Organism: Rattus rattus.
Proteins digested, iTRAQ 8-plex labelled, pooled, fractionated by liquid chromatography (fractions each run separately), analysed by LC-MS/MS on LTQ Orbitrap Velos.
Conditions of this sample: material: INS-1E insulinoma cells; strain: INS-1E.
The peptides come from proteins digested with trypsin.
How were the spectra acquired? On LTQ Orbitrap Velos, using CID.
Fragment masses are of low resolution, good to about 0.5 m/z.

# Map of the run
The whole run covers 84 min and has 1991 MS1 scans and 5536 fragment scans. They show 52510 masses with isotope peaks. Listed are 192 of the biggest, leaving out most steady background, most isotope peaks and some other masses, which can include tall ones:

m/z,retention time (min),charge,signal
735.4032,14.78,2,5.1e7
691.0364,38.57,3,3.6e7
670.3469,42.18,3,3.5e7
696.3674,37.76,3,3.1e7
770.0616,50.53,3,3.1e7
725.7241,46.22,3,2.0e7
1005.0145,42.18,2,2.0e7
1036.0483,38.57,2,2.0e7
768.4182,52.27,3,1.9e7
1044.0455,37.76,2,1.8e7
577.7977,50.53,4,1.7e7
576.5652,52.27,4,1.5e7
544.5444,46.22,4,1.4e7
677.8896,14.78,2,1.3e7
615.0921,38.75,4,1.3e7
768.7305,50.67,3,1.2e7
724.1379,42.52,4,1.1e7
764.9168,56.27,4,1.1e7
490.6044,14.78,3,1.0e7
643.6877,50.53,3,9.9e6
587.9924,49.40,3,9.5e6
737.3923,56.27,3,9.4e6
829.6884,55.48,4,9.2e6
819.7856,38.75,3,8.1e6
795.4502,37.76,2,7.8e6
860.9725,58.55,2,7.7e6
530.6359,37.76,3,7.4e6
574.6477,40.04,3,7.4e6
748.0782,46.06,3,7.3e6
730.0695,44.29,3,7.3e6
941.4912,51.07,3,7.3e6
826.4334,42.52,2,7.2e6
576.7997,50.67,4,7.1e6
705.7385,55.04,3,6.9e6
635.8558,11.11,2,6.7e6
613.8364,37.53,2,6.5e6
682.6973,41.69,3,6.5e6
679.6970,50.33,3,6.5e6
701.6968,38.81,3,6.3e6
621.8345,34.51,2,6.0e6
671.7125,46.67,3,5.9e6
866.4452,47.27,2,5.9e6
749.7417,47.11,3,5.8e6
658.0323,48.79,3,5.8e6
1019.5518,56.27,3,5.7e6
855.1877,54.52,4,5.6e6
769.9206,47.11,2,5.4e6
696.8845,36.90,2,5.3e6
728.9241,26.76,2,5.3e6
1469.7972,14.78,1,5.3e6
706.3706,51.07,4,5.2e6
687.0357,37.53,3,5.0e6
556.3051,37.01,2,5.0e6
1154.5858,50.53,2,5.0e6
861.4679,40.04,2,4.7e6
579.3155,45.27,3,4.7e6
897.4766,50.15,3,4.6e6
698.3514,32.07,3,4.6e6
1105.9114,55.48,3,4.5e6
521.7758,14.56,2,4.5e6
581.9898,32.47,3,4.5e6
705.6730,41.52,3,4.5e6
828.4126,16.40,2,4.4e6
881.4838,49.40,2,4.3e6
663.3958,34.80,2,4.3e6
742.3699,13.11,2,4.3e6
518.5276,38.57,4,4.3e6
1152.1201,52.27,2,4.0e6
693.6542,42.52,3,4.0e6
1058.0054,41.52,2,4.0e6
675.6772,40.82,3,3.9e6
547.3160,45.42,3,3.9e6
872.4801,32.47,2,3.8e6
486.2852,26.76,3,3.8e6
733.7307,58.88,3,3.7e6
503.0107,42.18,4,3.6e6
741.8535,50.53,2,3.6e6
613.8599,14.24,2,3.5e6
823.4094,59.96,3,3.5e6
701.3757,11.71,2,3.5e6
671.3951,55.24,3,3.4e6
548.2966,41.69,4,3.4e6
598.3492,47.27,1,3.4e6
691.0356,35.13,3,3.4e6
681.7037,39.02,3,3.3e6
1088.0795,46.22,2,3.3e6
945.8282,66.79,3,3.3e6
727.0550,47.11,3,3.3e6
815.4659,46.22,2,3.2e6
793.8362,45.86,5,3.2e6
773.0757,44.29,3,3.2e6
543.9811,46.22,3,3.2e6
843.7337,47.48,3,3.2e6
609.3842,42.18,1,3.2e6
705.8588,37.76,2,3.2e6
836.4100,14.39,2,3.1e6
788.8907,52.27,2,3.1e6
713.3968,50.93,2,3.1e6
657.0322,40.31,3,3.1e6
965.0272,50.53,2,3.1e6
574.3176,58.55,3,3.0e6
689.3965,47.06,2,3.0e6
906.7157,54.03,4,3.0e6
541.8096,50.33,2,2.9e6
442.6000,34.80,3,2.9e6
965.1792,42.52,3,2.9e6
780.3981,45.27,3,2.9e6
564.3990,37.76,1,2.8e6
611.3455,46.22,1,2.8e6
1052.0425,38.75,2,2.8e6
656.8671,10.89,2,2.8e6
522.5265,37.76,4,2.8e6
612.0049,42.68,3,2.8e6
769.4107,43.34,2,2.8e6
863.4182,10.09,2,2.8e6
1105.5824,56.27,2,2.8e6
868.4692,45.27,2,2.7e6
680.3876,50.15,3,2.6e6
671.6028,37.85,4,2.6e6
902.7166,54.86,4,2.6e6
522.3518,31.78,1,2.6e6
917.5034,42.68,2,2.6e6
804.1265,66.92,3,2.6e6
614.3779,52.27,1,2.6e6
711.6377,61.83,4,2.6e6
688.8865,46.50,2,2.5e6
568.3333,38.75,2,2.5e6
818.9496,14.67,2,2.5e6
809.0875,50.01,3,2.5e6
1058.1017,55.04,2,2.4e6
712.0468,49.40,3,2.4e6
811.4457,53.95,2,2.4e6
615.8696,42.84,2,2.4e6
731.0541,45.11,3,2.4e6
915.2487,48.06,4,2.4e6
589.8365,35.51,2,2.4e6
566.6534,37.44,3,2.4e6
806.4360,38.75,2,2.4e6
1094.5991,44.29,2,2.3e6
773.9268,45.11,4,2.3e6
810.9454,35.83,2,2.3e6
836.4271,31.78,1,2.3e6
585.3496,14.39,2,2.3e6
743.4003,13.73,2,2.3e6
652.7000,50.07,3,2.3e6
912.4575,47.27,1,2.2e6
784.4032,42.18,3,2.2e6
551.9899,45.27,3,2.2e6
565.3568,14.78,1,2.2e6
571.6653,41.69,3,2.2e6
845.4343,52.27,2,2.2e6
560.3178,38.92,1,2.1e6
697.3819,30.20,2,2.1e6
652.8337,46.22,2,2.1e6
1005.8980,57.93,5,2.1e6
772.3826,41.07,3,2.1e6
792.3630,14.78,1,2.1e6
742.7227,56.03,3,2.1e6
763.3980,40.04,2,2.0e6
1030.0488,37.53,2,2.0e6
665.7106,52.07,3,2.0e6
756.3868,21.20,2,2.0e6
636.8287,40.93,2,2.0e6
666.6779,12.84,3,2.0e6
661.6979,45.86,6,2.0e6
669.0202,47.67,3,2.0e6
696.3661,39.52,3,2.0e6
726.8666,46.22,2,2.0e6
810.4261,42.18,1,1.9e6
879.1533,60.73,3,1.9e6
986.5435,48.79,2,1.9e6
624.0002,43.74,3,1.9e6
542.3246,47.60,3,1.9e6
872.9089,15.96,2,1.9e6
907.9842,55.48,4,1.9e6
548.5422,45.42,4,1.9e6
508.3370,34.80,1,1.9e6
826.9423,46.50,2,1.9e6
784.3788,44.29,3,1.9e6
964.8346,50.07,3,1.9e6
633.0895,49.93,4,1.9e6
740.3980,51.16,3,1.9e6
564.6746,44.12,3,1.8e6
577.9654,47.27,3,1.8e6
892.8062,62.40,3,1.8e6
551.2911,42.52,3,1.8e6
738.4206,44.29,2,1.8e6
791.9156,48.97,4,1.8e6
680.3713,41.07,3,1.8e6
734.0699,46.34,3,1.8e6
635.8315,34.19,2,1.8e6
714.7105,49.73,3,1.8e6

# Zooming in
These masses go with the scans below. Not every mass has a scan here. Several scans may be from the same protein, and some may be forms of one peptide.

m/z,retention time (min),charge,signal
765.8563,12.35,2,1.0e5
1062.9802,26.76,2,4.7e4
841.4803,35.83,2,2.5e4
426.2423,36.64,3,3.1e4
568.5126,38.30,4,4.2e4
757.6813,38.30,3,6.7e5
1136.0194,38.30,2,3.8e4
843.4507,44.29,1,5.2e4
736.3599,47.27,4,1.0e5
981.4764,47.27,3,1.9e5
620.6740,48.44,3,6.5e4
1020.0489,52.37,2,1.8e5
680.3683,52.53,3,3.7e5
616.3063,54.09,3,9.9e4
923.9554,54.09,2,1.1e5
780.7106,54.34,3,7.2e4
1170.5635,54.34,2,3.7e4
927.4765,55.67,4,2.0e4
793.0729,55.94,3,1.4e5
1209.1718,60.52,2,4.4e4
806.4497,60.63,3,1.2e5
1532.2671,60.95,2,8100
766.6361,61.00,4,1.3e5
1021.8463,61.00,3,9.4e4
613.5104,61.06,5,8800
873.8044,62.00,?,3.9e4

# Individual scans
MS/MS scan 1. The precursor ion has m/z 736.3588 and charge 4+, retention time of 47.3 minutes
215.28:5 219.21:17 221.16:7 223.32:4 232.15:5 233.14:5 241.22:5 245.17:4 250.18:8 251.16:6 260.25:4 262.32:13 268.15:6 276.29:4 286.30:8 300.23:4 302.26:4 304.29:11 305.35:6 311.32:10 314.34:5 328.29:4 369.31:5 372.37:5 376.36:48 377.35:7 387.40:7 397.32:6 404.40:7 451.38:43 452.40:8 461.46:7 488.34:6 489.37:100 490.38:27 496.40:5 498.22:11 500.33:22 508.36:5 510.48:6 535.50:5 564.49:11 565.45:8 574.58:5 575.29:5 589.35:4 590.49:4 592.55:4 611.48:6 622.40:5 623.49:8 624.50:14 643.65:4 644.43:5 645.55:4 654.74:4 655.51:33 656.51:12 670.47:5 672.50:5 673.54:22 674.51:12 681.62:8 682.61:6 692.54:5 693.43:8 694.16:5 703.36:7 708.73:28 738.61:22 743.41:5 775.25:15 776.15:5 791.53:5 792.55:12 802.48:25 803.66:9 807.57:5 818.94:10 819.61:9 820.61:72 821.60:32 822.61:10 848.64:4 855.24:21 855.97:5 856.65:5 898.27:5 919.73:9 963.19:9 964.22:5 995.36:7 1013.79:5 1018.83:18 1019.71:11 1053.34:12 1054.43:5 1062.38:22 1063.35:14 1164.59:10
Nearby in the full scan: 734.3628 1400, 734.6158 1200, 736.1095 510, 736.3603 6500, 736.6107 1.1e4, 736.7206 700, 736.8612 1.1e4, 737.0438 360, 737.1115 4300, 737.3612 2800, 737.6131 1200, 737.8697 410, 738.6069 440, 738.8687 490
Interpretation: [+304.2054]-ALPSFPTSEC[+57.0215]VSDVEPDTREM[+15.9949]VR, confident
Source protein: ATP-dependent RNA helicase DDX54 (Ddx54, D3ZHY6, Rattus norvegicus)
Assigned peaks:
b2: 489.37
b5: 820.61
b1: 376.36
b4-H2O: 655.51
b5 M+1: 821.60
y18³⁺: 708.73
b2 M+1: 490.38
b5-H2O: 802.48
y18²⁺: 1062.38
b4: 673.54
b11-H2O²⁺: 738.61
y14²⁺: 855.24
b7: 1018.83
y13²⁺: 775.25
y10²⁺: 624.50
a5: 792.55
b4-H2O M+1: 656.51
b4 M+1: 674.51
y21³⁺: 818.94
y16²⁺: 963.19
b5-H2O M+1: 803.66
y15²⁺: 919.73
a2: 461.46
b1 M+1: 377.35
y6: 807.57

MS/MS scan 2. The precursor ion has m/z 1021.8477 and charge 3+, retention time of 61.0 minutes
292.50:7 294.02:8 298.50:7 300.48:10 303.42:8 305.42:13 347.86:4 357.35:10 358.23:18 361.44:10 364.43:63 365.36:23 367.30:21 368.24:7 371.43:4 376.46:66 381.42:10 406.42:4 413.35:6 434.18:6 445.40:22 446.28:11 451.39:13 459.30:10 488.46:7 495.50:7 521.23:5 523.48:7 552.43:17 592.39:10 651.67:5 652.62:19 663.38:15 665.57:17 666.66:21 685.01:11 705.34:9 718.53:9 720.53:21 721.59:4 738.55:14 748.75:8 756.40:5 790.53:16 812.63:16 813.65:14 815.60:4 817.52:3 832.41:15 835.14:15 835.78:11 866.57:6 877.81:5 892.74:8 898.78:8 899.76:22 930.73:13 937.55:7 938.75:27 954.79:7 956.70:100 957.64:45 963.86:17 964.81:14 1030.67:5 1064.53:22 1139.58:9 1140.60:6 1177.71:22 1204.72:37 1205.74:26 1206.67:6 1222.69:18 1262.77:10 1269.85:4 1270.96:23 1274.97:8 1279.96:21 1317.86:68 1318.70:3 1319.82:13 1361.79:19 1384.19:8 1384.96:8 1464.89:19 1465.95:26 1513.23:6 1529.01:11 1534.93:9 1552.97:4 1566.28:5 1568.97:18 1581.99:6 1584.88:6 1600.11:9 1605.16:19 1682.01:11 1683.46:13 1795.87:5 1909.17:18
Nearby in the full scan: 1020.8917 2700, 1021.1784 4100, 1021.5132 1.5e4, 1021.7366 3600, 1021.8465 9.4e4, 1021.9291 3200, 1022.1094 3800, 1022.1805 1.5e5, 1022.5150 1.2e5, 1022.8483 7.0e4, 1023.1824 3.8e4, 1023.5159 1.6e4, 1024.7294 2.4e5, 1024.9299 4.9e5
Interpretation: [+304.2054]-AFEYNM[+15.9949]QIFSELDQAGSM[+15.9949]LTK[+304.2054], confident
Source protein: Heme oxygenase 2 (Hmox2, P23711, Rattus norvegicus)
Assigned peaks:
y6: 956.70
b8: 1317.86
b1: 376.46
y6 M+1: 957.64
b7: 1204.72
y6-H2O: 938.75
b7 M+1: 1205.74
y9: 1270.96
y5: 899.76
b3: 652.62
b9: 1464.89
b13: 1909.17
y2: 552.43
y3: 665.57
y4: 812.63
y14²⁺: 930.73
y1: 451.39
y12: 1600.11
b10-NH3: 1534.93
b2: 523.48
a2: 495.50
y12-H2O: 1581.99
b4: 815.60
b8 M+1: 1318.70

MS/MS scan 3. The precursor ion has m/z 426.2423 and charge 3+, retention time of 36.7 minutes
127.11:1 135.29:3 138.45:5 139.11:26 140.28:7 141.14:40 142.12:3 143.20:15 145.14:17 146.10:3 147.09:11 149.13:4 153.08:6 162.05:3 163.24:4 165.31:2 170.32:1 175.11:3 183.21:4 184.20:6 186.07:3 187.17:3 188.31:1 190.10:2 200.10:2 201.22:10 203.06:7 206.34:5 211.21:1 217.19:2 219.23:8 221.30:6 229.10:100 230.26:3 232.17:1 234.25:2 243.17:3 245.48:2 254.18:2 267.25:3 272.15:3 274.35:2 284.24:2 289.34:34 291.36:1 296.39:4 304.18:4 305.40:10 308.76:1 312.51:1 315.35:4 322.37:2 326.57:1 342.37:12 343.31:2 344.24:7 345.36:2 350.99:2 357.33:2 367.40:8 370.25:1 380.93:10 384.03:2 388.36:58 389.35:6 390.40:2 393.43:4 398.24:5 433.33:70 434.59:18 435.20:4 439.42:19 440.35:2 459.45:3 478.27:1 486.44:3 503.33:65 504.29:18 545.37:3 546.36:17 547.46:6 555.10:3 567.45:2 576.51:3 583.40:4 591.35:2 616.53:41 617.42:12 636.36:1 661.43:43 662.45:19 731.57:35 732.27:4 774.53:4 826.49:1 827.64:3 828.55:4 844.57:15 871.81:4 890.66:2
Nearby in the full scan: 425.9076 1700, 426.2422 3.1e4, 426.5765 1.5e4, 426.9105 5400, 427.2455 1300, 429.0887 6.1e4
Interpretation: [+304.2054]-QIDLDVNR, confident
Source protein: USP6 N-terminal-like protein (Usp6nl, A0A8I6AXD4, Rattus norvegicus)
Assigned peaks:
b1: 433.33
y4: 503.33
y3: 388.36
b3: 661.43
y5: 616.53
y6: 731.57
y2: 289.34
b3 M+1: 662.45
y4 M+1: 504.29
b2: 546.36
y2²⁺: 145.14
y7: 844.57
y5 M+1: 617.42
y3 M+1: 389.35
b2 M+1: 547.46
b4: 774.53
y1: 175.11

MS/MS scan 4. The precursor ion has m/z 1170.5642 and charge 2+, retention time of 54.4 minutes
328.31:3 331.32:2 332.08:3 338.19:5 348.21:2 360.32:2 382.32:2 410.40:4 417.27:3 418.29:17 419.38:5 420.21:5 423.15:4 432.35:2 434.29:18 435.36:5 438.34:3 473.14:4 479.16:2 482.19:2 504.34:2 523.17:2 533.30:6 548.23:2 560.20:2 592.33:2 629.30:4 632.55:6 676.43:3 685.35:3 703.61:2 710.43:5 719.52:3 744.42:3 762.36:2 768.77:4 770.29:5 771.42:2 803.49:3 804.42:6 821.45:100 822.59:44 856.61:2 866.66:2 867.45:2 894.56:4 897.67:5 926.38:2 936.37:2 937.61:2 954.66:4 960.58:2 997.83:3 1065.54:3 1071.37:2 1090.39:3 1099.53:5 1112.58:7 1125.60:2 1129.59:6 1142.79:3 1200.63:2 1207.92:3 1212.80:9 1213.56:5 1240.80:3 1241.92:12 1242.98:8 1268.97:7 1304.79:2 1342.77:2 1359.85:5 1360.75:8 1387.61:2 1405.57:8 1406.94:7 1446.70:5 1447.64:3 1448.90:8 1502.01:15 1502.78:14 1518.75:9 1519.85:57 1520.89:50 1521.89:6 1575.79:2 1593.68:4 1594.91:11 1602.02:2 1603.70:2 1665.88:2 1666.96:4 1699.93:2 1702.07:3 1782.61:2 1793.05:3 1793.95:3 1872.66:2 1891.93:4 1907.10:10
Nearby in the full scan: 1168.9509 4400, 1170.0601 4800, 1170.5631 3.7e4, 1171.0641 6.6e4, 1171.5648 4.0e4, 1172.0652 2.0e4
Interpretation: [+304.2054]-ENQAFSFLYDPNSQGYR, confident
Source protein: SURP and G-patch domain-containing protein 1 (Sugp1, Q68FU8, Rattus norvegicus)
Assigned peaks:
y7: 821.45
b10: 1519.85
b10 M+1: 1520.89
y7 M+1: 822.59
b1: 434.29
b10-H2O: 1502.01
b8: 1241.92
y16: 1907.10
y10: 1212.80
b8 M+1: 1242.98
y7-NH3: 804.42
y2: 338.19
b1 M+1: 435.36
y9: 1099.53
y12: 1446.70
y11: 1359.85
b5: 894.56
y15 M+1: 1793.95
b3: 676.43
y15: 1793.05
y12 M+1: 1447.64
a4: 719.52
y7-H2O: 803.49
y11-NH3: 1342.77
y13-H2O: 1575.79

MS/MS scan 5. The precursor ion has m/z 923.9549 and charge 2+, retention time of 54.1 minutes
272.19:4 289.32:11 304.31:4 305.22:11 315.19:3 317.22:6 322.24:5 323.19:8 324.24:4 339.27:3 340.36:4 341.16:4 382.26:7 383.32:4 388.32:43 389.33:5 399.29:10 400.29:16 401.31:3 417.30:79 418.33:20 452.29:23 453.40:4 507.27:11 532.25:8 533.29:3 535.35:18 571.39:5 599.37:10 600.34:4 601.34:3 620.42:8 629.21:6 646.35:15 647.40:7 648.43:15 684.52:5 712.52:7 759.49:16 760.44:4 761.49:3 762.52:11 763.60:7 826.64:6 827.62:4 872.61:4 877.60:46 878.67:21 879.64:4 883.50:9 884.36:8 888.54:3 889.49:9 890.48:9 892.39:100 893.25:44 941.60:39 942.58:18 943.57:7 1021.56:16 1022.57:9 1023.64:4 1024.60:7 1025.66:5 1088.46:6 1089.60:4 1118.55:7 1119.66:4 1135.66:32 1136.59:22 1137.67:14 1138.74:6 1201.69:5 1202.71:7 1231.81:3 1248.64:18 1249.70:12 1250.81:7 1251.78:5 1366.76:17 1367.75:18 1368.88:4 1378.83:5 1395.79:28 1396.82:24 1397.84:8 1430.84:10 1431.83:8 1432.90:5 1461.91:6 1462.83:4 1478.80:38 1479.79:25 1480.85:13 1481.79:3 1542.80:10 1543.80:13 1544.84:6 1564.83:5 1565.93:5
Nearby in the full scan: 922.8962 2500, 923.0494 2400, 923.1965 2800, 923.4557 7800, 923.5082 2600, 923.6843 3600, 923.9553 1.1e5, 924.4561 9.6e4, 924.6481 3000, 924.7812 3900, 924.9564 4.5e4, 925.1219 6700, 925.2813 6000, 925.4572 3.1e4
Interpretation: [+304.2054]-M[+15.9949]FLNDFLNDQNR, confident
Source protein: Hydroxymethylglutaryl-CoA synthase, cytoplasmic (Hmgcs1, P17425, Rattus norvegicus)
Assigned peaks:
y3: 417.30
b5: 941.60
y9: 1135.66
y11: 1395.79
y11 M+1: 1396.82
b1: 452.29
y9 M+1: 1136.59
y3 M+1: 418.33
y10: 1248.64
b5 M+1: 942.58
y6: 759.49
y3-NH3: 400.29
y8: 1021.56
y5: 646.35
y10 M+1: 1249.70
y2: 289.32
b9: 1430.84
y3-H2O: 399.29
b2: 599.37
y8 M+1: 1022.57
y7-NH3: 889.49
b9 M+1: 1431.83
y4: 532.25
y9-NH3: 1118.55
b3: 712.52
y5 M+1: 647.40
b4: 826.64
b7: 1201.69
a2: 571.39
a3: 684.52
y2-NH3: 272.19
y9-NH3 M+1: 1119.66
b1 M+1: 453.40
b2 M+1: 600.34
y6 M+1: 760.44
b4 M+1: 827.62
y3-NH3 M+1: 401.31
y7-H2O: 888.54
y4 M+1: 533.29

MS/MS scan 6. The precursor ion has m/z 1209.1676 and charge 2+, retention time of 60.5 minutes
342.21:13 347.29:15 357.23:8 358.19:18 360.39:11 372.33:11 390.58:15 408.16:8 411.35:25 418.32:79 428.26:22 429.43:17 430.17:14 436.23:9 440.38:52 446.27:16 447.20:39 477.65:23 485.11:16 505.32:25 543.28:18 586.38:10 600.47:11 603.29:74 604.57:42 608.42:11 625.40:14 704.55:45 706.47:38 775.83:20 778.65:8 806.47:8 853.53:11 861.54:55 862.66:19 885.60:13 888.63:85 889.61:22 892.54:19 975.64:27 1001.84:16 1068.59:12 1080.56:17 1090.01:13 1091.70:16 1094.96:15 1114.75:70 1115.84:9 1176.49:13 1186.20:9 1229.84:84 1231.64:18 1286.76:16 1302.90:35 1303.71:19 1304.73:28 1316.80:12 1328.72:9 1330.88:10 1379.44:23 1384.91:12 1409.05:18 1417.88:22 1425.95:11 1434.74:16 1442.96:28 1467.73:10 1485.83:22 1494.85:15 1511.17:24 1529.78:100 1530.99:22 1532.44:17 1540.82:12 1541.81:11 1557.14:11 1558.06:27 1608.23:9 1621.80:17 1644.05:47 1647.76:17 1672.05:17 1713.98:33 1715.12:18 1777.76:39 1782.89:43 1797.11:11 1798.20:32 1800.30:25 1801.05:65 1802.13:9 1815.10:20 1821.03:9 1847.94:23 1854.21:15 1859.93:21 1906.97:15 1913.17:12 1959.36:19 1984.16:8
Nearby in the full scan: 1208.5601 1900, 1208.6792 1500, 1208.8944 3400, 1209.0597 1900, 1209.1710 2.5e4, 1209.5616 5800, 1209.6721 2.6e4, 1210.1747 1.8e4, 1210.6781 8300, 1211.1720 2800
Interpretation: [+304.2054]-LSIQDNNVDLILATPPFSR, confident
Source protein: AT-rich interaction domain 1B (Arid1b, A0ABK0M6J6, Rattus norvegicus)
Assigned peaks:
b11: 1529.78
y8: 888.63
y11: 1229.84
b1: 418.32
y5: 603.29
y10: 1114.75
b5: 861.54
y6: 704.55
b13: 1713.98
y13: 1442.96
b6: 975.64
b2: 505.32
y8 M+1: 889.61
b14: 1815.10
b5 M+1: 862.66
b13 M+1: 1715.12
y15: 1672.05
y9: 1001.84
b9-NH3: 1286.76
y17: 1913.17
y14: 1557.14
b3-H2O: 600.47
b14-H2O: 1797.11
y5-NH3: 586.38
y10 M+1: 1115.84
y12: 1328.72

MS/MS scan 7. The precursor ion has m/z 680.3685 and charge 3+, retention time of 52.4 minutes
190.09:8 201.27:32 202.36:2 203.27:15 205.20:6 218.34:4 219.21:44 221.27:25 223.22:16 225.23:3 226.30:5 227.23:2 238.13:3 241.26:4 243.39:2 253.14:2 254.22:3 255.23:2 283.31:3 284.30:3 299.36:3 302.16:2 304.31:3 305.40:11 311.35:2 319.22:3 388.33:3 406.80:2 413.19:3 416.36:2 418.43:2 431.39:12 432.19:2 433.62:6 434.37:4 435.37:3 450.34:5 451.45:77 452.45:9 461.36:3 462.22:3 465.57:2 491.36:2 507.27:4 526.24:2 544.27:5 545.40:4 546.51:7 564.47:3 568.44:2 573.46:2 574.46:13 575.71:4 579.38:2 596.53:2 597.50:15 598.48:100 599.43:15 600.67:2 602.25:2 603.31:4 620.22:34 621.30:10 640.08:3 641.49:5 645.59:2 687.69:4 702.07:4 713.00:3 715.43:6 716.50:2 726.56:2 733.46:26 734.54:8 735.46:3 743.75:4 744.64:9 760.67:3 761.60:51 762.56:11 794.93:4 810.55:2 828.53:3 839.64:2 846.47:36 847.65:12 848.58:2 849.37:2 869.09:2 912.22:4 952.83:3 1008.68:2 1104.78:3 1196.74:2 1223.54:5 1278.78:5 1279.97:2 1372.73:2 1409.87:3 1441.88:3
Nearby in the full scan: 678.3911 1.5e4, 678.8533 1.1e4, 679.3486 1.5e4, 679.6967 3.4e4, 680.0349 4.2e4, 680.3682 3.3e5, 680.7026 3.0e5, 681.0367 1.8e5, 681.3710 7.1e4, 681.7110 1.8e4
Interpretation: [+42.0106]-M[+15.9949]EDGELIK[+304.2054]YFK[+304.2054], confident
Source protein: Translation initiation factor eIF2B subunit alpha (Eif2b1, Q64270, Rattus norvegicus)
Assigned peaks:
y2: 598.48
y1: 451.45
y3: 761.60
b7: 846.47
b5: 620.22
b6: 733.46
y2 M+1: 599.43
y4²⁺: 597.50
y9³⁺: 574.46
b7 M+1: 847.65
y3 M+1: 762.56
b5 M+1: 621.30
y1 M+1: 452.45
y3-NH3: 744.64
b1: 190.09
b6 M+1: 734.54
y1²⁺: 226.30
b8: 1278.78
b9: 1441.88
b8²⁺: 640.08
b2: 319.22
b5-H2O: 602.25
b4: 491.36
b8 M+1: 1279.97

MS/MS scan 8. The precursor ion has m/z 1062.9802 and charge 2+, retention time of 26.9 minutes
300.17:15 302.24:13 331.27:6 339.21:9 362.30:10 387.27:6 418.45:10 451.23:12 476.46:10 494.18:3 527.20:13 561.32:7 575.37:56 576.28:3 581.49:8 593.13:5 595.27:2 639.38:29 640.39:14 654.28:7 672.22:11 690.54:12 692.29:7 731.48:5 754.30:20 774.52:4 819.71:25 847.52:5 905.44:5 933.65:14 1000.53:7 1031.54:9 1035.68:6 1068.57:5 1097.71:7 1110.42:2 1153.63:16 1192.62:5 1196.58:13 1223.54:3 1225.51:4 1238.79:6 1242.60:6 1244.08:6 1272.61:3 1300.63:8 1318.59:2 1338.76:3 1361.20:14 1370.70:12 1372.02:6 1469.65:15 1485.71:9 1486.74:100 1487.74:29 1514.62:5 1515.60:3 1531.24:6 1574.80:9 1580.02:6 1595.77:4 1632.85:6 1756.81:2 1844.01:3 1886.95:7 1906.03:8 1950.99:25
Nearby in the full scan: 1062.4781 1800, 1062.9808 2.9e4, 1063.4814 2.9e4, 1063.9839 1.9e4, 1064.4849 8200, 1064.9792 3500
Interpretation: [+304.2054]-GNAGQSNYGFAN[+0.9840]STM[+15.9949]ER, possible
Source protein: Fatty acid synthase (Fasn, P12785, Rattus norvegicus), if the peptide is right
Assigned peaks:
b12: 1486.74
b12 M+1: 1487.74
y5: 639.38
b6: 819.71
b16: 1950.99
y6: 754.30
b9: 1153.63
b12-NH3: 1469.65
y5 M+1: 640.39
b7: 933.65
y3: 451.23
b2: 476.46
b1: 362.30
b10: 1300.63
y15-NH3: 1632.85
a7: 905.44
y10: 1192.62
a8: 1068.57
a10: 1272.61

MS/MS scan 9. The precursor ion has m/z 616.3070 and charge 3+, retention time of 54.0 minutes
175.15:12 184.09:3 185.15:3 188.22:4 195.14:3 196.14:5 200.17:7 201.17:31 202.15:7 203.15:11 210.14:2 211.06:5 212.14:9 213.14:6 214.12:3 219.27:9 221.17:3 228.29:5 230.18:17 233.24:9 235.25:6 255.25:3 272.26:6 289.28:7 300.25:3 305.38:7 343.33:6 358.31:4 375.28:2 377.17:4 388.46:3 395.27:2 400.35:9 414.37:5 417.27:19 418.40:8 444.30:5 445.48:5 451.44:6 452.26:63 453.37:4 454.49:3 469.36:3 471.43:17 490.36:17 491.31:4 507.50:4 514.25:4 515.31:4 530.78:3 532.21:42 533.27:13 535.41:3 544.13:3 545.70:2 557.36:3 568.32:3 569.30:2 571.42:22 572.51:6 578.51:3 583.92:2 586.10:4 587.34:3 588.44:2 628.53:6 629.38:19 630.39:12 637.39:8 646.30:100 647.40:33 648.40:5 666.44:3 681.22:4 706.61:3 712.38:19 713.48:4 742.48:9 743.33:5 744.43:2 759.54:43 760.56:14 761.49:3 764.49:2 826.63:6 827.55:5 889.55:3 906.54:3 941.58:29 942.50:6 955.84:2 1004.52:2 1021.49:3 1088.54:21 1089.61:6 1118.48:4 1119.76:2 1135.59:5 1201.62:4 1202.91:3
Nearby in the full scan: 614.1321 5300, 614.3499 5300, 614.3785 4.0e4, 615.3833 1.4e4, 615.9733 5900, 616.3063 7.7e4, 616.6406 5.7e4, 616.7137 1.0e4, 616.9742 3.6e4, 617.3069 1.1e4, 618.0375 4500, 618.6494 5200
Same neutral mass as scan 5, at another charge and at about the same time. The peaks in common include scan 5's b5, b7, y3, y4, y5, y6, y8 and y9.
Interpretation: [+304.2054]-M[+15.9949]FLNDFLNDQNR, confident
Source protein: Hydroxymethylglutaryl-CoA synthase, cytoplasmic (Hmgcs1, P17425, Rattus norvegicus)
Assigned peaks:
y5: 646.30
b1: 452.26
y6: 759.54
y4: 532.21
y5 M+1: 647.40
b5: 941.58
a2: 571.42
b6: 1088.54
b3: 712.38
y3: 417.27
b5²⁺: 471.43
y6 M+1: 760.56
y4 M+1: 533.27
y1: 175.15
b5 M+1: 942.50
b6 M+1: 1089.61
y9: 1135.59
y4-H2O: 514.25
b3 M+1: 713.48
b7: 1201.62
b1 M+1: 453.37
y7: 906.54
y9²⁺: 568.32
y8: 1021.49

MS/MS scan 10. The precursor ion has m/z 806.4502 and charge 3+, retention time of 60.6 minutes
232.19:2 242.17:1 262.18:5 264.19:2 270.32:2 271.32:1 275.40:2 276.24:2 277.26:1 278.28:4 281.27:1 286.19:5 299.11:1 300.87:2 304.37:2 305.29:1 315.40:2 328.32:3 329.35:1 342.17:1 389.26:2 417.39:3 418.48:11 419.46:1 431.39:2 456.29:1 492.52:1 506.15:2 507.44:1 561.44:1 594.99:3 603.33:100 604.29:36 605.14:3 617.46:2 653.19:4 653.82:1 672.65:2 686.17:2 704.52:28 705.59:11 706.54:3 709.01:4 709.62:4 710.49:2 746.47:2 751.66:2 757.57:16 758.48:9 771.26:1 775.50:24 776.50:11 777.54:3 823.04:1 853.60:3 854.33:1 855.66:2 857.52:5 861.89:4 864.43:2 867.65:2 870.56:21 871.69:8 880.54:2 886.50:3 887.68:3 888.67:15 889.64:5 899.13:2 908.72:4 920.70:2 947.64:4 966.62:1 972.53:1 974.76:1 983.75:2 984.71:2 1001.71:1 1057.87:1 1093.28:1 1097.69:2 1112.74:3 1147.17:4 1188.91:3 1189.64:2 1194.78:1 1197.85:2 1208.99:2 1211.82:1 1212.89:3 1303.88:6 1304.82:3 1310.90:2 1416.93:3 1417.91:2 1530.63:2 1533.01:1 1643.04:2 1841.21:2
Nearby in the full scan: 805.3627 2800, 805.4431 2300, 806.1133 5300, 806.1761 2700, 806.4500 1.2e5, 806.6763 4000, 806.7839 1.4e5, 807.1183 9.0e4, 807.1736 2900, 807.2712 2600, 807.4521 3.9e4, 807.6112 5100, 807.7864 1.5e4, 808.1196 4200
The same neutral mass as scan 6, in a different charge state and at about the same time. Recurring here: that scan's b1, b5, y5, y6 and y8.
Interpretation: [+304.2054]-LSIQDNNVDLILATPPFSR, confident
Source protein: AT-rich interaction domain 1B (Arid1b, A0ABK0M6J6, Rattus norvegicus)
Assigned peaks:
y5: 603.33
y5 M+1: 604.29
y6: 704.52
y7: 775.50
y8-H2O: 870.56
y7-H2O: 757.57
y8: 888.67
y6 M+1: 705.59
y7 M+1: 776.50
b1: 418.48
y7-H2O M+1: 758.48
y8-H2O M+1: 871.69
b9: 1303.88
y2: 262.18
y8 M+1: 889.64
b5: 861.89
b10²⁺: 709.01
b8: 1188.91
y11-NH3: 1212.89
b10: 1416.93
b9 M+1: 1304.82
b12: 1643.04
y9-H2O: 983.75
y12-H2O: 1310.90
b4: 746.47
y9-H2O M+1: 984.71
b10 M+1: 1417.91
b1 M+1: 419.46

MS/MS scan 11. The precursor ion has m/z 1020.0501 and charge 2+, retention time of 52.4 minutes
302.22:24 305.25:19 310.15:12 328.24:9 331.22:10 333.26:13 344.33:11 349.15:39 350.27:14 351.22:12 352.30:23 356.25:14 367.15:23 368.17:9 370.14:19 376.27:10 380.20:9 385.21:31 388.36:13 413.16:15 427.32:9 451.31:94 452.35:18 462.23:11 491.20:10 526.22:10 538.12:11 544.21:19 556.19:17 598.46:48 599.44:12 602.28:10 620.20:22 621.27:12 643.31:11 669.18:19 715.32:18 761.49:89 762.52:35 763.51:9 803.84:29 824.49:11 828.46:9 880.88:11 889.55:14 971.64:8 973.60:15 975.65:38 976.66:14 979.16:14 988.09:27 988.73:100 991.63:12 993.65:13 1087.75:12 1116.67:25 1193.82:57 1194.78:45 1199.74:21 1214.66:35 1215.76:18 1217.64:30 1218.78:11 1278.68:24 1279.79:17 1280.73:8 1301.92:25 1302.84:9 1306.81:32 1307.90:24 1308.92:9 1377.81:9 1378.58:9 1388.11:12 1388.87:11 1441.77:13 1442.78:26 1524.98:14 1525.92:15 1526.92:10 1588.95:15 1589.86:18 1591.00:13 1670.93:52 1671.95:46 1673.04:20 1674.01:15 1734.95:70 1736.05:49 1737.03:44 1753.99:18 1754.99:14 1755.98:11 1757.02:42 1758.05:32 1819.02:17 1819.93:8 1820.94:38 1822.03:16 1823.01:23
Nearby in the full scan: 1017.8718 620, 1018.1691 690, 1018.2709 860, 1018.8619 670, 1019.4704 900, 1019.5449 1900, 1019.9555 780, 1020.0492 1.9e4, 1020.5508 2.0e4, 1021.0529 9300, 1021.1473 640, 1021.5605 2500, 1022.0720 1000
The same neutral mass as scan 7, in a different charge state and at about the same time. Shared peaks include scan 7's b4, b5, b8, b9, y1, y2 and y3.
Interpretation: [+42.0106]-M[+15.9949]EDGELIK[+304.2054]YFK[+304.2054], confident
Source protein: Translation initiation factor eIF2B subunit alpha (Eif2b1, Q64270, Rattus norvegicus)
Assigned peaks:
y1: 451.31
y3: 761.49
y4: 1193.82
y2: 598.46
y4 M+1: 1194.78
y3 M+1: 762.52
y5: 1306.81
b8: 1278.68
y5 M+1: 1307.90
b5: 620.20
b6-H2O: 715.32
y1 M+1: 452.35
b8 M+1: 1279.79
y8-NH3 or b10: 1588.95
b9: 1441.77
y2 M+1: 599.44
b5-H2O: 602.28
b4: 491.20
b7-H2O: 828.46

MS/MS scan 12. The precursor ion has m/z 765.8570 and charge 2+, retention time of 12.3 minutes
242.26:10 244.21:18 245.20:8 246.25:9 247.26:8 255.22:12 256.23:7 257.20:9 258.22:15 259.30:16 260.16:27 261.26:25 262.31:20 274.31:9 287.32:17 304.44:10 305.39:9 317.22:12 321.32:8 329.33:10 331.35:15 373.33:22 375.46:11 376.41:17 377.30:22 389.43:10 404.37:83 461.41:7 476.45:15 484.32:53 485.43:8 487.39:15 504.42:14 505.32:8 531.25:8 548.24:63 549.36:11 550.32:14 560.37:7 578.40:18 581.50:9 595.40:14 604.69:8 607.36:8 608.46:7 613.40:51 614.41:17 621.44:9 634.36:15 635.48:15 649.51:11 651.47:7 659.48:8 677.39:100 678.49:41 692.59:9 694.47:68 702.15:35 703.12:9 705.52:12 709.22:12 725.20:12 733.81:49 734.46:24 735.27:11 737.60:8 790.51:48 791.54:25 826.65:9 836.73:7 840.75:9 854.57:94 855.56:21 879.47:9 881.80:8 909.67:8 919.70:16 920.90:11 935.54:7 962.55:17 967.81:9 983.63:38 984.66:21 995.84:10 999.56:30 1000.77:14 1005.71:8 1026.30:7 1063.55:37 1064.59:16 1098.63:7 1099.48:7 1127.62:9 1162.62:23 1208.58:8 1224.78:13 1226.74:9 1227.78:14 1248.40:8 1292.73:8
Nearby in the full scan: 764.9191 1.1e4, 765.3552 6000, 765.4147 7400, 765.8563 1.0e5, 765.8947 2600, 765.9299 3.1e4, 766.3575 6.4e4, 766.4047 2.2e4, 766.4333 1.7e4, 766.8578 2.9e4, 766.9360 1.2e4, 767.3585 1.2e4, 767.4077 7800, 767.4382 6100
Interpretation: [+304.2054]-VTM[+15.9949]SDEPM[+15.9949]ER, confident
Source protein: Consortin, connexin sorting protein (Cnst, A0A8I5ZKG8, Rattus norvegicus)
Assigned peaks:
y5: 677.39
b5: 854.57
b1: 404.37
y4: 548.24
y5 M+1: 678.49
b6: 983.63
b5 M+1: 855.56
b6 M+1: 984.66
a1: 376.41
b3-H2O: 634.36
b2-H2O: 487.39
b8: 1227.78
y4 M+1: 549.36
y9: 1127.62
y7: 879.47
y5-H2O: 659.48
y8: 1026.30

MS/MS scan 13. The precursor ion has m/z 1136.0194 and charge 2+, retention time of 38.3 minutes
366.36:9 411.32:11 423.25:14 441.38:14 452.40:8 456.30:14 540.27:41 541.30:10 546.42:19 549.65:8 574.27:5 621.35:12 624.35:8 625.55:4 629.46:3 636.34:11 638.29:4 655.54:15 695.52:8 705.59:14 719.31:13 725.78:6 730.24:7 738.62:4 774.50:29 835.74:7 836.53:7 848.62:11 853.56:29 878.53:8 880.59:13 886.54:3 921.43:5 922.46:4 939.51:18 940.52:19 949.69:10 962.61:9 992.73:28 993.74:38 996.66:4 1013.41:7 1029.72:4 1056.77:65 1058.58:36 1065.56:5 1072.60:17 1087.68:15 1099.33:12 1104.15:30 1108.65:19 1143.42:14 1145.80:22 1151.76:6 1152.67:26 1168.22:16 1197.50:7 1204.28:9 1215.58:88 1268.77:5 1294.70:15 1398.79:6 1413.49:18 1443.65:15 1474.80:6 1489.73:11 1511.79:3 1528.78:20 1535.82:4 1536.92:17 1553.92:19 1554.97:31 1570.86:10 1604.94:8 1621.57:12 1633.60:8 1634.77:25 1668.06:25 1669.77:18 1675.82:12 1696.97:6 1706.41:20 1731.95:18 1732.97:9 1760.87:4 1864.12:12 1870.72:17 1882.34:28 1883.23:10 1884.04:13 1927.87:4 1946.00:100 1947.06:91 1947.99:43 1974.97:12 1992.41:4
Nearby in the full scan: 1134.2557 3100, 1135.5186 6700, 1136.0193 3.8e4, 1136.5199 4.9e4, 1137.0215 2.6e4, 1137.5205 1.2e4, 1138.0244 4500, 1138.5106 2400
Interpretation: [+304.2054]-FALSAM[+15.9949]DM[+15.9949]EQRDYDSR, probable
Source protein: Glutaminase kidney isoform, mitochondrial (Gls, P13264, Rattus norvegicus)
Assigned peaks:
y9: 1215.58
b7: 1056.77
y4: 540.27
b12: 1731.95
y7: 939.51
b10-NH3: 1443.65
y5: 655.54
b4-H2O: 705.59
b3: 636.34
y4 M+1: 541.30
b12 M+1: 1732.97
b1: 452.40
a4: 695.52
y9-H2O: 1197.50
y7-H2O: 921.43
y5-NH3: 638.29

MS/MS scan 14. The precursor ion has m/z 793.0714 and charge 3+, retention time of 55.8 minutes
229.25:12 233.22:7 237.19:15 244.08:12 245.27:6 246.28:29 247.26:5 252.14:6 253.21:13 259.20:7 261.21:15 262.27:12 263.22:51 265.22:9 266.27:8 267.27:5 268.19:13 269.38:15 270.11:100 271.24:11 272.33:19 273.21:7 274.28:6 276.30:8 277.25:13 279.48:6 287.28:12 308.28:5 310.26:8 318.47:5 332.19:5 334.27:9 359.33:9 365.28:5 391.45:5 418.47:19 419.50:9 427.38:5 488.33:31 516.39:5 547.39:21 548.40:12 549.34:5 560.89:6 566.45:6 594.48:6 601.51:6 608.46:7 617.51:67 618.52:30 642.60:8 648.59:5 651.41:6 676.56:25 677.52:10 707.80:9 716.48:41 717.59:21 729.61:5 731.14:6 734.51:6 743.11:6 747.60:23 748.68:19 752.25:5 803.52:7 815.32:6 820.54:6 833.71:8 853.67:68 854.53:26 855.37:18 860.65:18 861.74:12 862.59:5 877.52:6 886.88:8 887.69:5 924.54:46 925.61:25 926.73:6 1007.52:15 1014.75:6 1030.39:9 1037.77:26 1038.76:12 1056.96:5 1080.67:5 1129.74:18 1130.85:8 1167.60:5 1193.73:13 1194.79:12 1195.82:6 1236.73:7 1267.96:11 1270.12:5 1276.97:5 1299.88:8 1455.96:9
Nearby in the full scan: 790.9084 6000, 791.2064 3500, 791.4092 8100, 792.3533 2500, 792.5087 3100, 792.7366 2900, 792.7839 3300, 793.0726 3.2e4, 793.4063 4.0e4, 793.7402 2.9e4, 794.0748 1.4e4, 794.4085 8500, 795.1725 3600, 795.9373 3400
Interpretation: [+304.2054]-LEEALM[+15.9949]ADM[+15.9949]LAHVEELAR, confident
Source protein: Methyl-CpG binding domain protein 3 (Mbd3, F7EY92, Rattus norvegicus)
Assigned peaks:
y7: 853.67
y5: 617.51
y8: 924.54
y6: 716.48
y4: 488.33
y5 M+1: 618.52
y2: 246.28
y7 M+1: 854.53
y9: 1037.77
b3: 676.56
y8 M+1: 925.61
b4: 747.60
y6 M+1: 717.59
b2: 547.39
b1: 418.47
b5: 860.65
b6: 1007.52
b8: 1193.73
y9 M+1: 1038.76
b5 M+1: 861.74
y2-NH3: 229.25
b8 M+1: 1194.79
b3 M+1: 677.52
y3: 359.33
y11: 1299.88
y7²⁺: 427.38
b4-H2O: 729.61

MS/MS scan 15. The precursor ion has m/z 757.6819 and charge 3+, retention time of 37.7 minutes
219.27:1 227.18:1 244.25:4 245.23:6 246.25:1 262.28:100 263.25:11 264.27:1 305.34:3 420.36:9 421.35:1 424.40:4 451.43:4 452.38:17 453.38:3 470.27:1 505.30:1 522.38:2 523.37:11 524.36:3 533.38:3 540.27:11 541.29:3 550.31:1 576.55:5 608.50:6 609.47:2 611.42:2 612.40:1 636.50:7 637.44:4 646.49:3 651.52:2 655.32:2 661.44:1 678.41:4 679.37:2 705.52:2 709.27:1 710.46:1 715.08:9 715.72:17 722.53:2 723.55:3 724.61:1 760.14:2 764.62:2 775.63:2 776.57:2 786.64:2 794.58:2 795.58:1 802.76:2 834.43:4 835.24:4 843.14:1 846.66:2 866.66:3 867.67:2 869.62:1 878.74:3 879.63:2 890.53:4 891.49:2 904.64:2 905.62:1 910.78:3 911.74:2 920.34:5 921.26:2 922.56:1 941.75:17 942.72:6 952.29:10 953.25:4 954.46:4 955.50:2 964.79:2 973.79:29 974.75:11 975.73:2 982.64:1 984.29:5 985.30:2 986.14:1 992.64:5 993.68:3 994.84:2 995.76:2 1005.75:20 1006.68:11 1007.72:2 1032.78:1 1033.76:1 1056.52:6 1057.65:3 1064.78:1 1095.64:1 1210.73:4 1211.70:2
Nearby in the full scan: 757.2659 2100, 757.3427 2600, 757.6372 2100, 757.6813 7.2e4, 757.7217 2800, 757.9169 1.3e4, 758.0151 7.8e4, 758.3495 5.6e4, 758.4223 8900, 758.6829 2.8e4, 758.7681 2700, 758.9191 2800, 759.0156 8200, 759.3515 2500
Same neutral mass as scan 13, in a different charge state. The peaks in common include that scan's b1, b3, b7, y4 and y5.
Interpretation: [+304.2054]-FALSAM[+15.9949]DM[+15.9949]EQRDYDSR, confident
Source protein: Glutaminase kidney isoform, mitochondrial (Gls, P13264, Rattus norvegicus)
Assigned peaks:
y2: 262.28
b14²⁺: 1005.75
b1: 452.38
b6: 941.75
b2: 523.37
y4: 540.27
b3: 636.50
b6 M+1: 942.72
y2-NH3: 245.23
b7: 1056.52
y2-H2O: 244.25
a1: 424.40
b1 M+1: 453.38
b7 M+1: 1057.65
y4 M+1: 541.29
b4: 723.55
b2 M+1: 524.36
y4-H2O: 522.38
b5: 794.58
y5: 655.32
b5 M+1: 795.58
b4 M+1: 724.61

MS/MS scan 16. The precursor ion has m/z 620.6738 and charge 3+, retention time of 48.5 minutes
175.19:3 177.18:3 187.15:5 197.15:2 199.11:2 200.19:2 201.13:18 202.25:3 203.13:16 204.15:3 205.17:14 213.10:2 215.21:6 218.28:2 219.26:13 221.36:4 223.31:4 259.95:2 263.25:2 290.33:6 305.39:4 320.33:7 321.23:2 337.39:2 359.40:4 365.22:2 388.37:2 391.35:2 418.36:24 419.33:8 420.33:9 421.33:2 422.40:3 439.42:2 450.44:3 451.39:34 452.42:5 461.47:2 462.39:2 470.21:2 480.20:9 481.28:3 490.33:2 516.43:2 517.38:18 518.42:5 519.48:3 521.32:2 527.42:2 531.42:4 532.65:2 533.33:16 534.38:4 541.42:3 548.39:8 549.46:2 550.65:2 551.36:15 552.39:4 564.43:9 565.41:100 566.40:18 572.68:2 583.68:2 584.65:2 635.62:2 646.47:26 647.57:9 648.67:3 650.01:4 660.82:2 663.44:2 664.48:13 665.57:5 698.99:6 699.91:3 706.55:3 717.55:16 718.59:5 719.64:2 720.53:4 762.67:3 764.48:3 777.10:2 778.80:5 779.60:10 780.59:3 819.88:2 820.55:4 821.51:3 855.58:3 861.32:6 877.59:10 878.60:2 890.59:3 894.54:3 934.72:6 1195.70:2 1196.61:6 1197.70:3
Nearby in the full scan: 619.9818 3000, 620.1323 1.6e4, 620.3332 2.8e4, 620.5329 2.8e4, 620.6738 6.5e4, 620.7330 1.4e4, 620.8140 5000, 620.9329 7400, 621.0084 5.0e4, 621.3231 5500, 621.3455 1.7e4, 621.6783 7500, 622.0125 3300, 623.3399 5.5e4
Interpretation: [+304.2054]-DIIAC[+57.0215]GFDVNK[+304.2054], confident
Source protein: Tryptophan--tRNA ligase, cytoplasmic (Wars1, Q6P7B0, Rattus norvegicus)
Assigned peaks:
y2: 565.41
y1: 451.39
b3: 646.47
y2 M+1: 566.40
b4: 717.55
b2: 533.33
y3: 664.48
b5: 877.59
y4: 779.60
b1: 420.33
b3 M+1: 647.57
y2-NH3: 548.39
b4 M+1: 718.59
y3 M+1: 665.57
y1 M+1: 452.42
b2 M+1: 534.38
b7²⁺: 541.42
y4 M+1: 780.59
b1 M+1: 421.33
y2-NH3 M+1: 549.46
b5 M+1: 878.60

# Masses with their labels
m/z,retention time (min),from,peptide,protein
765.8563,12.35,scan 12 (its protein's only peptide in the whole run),[+304.2054]-VTM[+15.9949]SDEPM[+15.9949]ER,Cnst (rests on one peptide)
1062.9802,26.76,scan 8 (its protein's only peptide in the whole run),[+304.2054]-GNAGQSNYGFAN[+0.9840]STM[+15.9949]ER (only a guess),"Fasn, if the peptide is right (rests on one peptide)"
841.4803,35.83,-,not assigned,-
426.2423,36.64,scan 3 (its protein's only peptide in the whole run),[+304.2054]-QIDLDVNR,Usp6nl (rests on one peptide)
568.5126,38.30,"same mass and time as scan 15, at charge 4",[+304.2054]-FALSAM[+15.9949]DM[+15.9949]EQRDYDSR,Gls
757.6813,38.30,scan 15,[+304.2054]-FALSAM[+15.9949]DM[+15.9949]EQRDYDSR,Gls
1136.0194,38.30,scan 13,[+304.2054]-FALSAM[+15.9949]DM[+15.9949]EQRDYDSR,Gls
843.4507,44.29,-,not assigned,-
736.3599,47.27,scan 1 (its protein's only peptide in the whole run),[+304.2054]-ALPSFPTSEC[+57.0215]VSDVEPDTREM[+15.9949]VR,Ddx54 (rests on one peptide)
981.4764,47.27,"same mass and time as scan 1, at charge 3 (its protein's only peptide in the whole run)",[+304.2054]-ALPSFPTSEC[+57.0215]VSDVEPDTREM[+15.9949]VR,Ddx54 (rests on one peptide)
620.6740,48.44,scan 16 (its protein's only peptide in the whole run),[+304.2054]-DIIAC[+57.0215]GFDVNK[+304.2054],Wars1 (rests on one peptide)
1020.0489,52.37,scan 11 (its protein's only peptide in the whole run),[+42.0106]-M[+15.9949]EDGELIK[+304.2054]YFK[+304.2054],Eif2b1 (rests on one peptide)
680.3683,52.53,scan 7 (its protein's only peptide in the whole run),[+42.0106]-M[+15.9949]EDGELIK[+304.2054]YFK[+304.2054],Eif2b1 (rests on one peptide)
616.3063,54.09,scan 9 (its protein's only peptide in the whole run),[+304.2054]-M[+15.9949]FLNDFLNDQNR,Hmgcs1 (rests on one peptide)
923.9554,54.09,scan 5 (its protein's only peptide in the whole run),[+304.2054]-M[+15.9949]FLNDFLNDQNR,Hmgcs1 (rests on one peptide)
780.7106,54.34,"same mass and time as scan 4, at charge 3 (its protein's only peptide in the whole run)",[+304.2054]-ENQAFSFLYDPNSQGYR,Sugp1 (rests on one peptide)
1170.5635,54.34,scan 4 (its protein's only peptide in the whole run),[+304.2054]-ENQAFSFLYDPNSQGYR,Sugp1 (rests on one peptide)
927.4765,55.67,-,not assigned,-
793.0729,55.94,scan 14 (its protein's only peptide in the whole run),[+304.2054]-LEEALM[+15.9949]ADM[+15.9949]LAHVEELAR,Mbd3 (rests on one peptide)
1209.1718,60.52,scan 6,[+304.2054]-LSIQDNNVDLILATPPFSR,Arid1b
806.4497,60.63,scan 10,[+304.2054]-LSIQDNNVDLILATPPFSR,Arid1b
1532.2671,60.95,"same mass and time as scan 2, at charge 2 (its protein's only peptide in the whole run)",[+304.2054]-AFEYNM[+15.9949]QIFSELDQAGSM[+15.9949]LTK[+304.2054],Hmox2 (rests on one peptide)
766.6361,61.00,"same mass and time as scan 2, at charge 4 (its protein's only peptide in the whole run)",[+304.2054]-AFEYNM[+15.9949]QIFSELDQAGSM[+15.9949]LTK[+304.2054],Hmox2 (rests on one peptide)
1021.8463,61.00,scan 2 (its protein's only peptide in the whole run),[+304.2054]-AFEYNM[+15.9949]QIFSELDQAGSM[+15.9949]LTK[+304.2054],Hmox2 (rests on one peptide)
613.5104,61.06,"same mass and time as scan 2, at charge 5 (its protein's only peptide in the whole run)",[+304.2054]-AFEYNM[+15.9949]QIFSELDQAGSM[+15.9949]LTK[+304.2054],Hmox2 (rests on one peptide)
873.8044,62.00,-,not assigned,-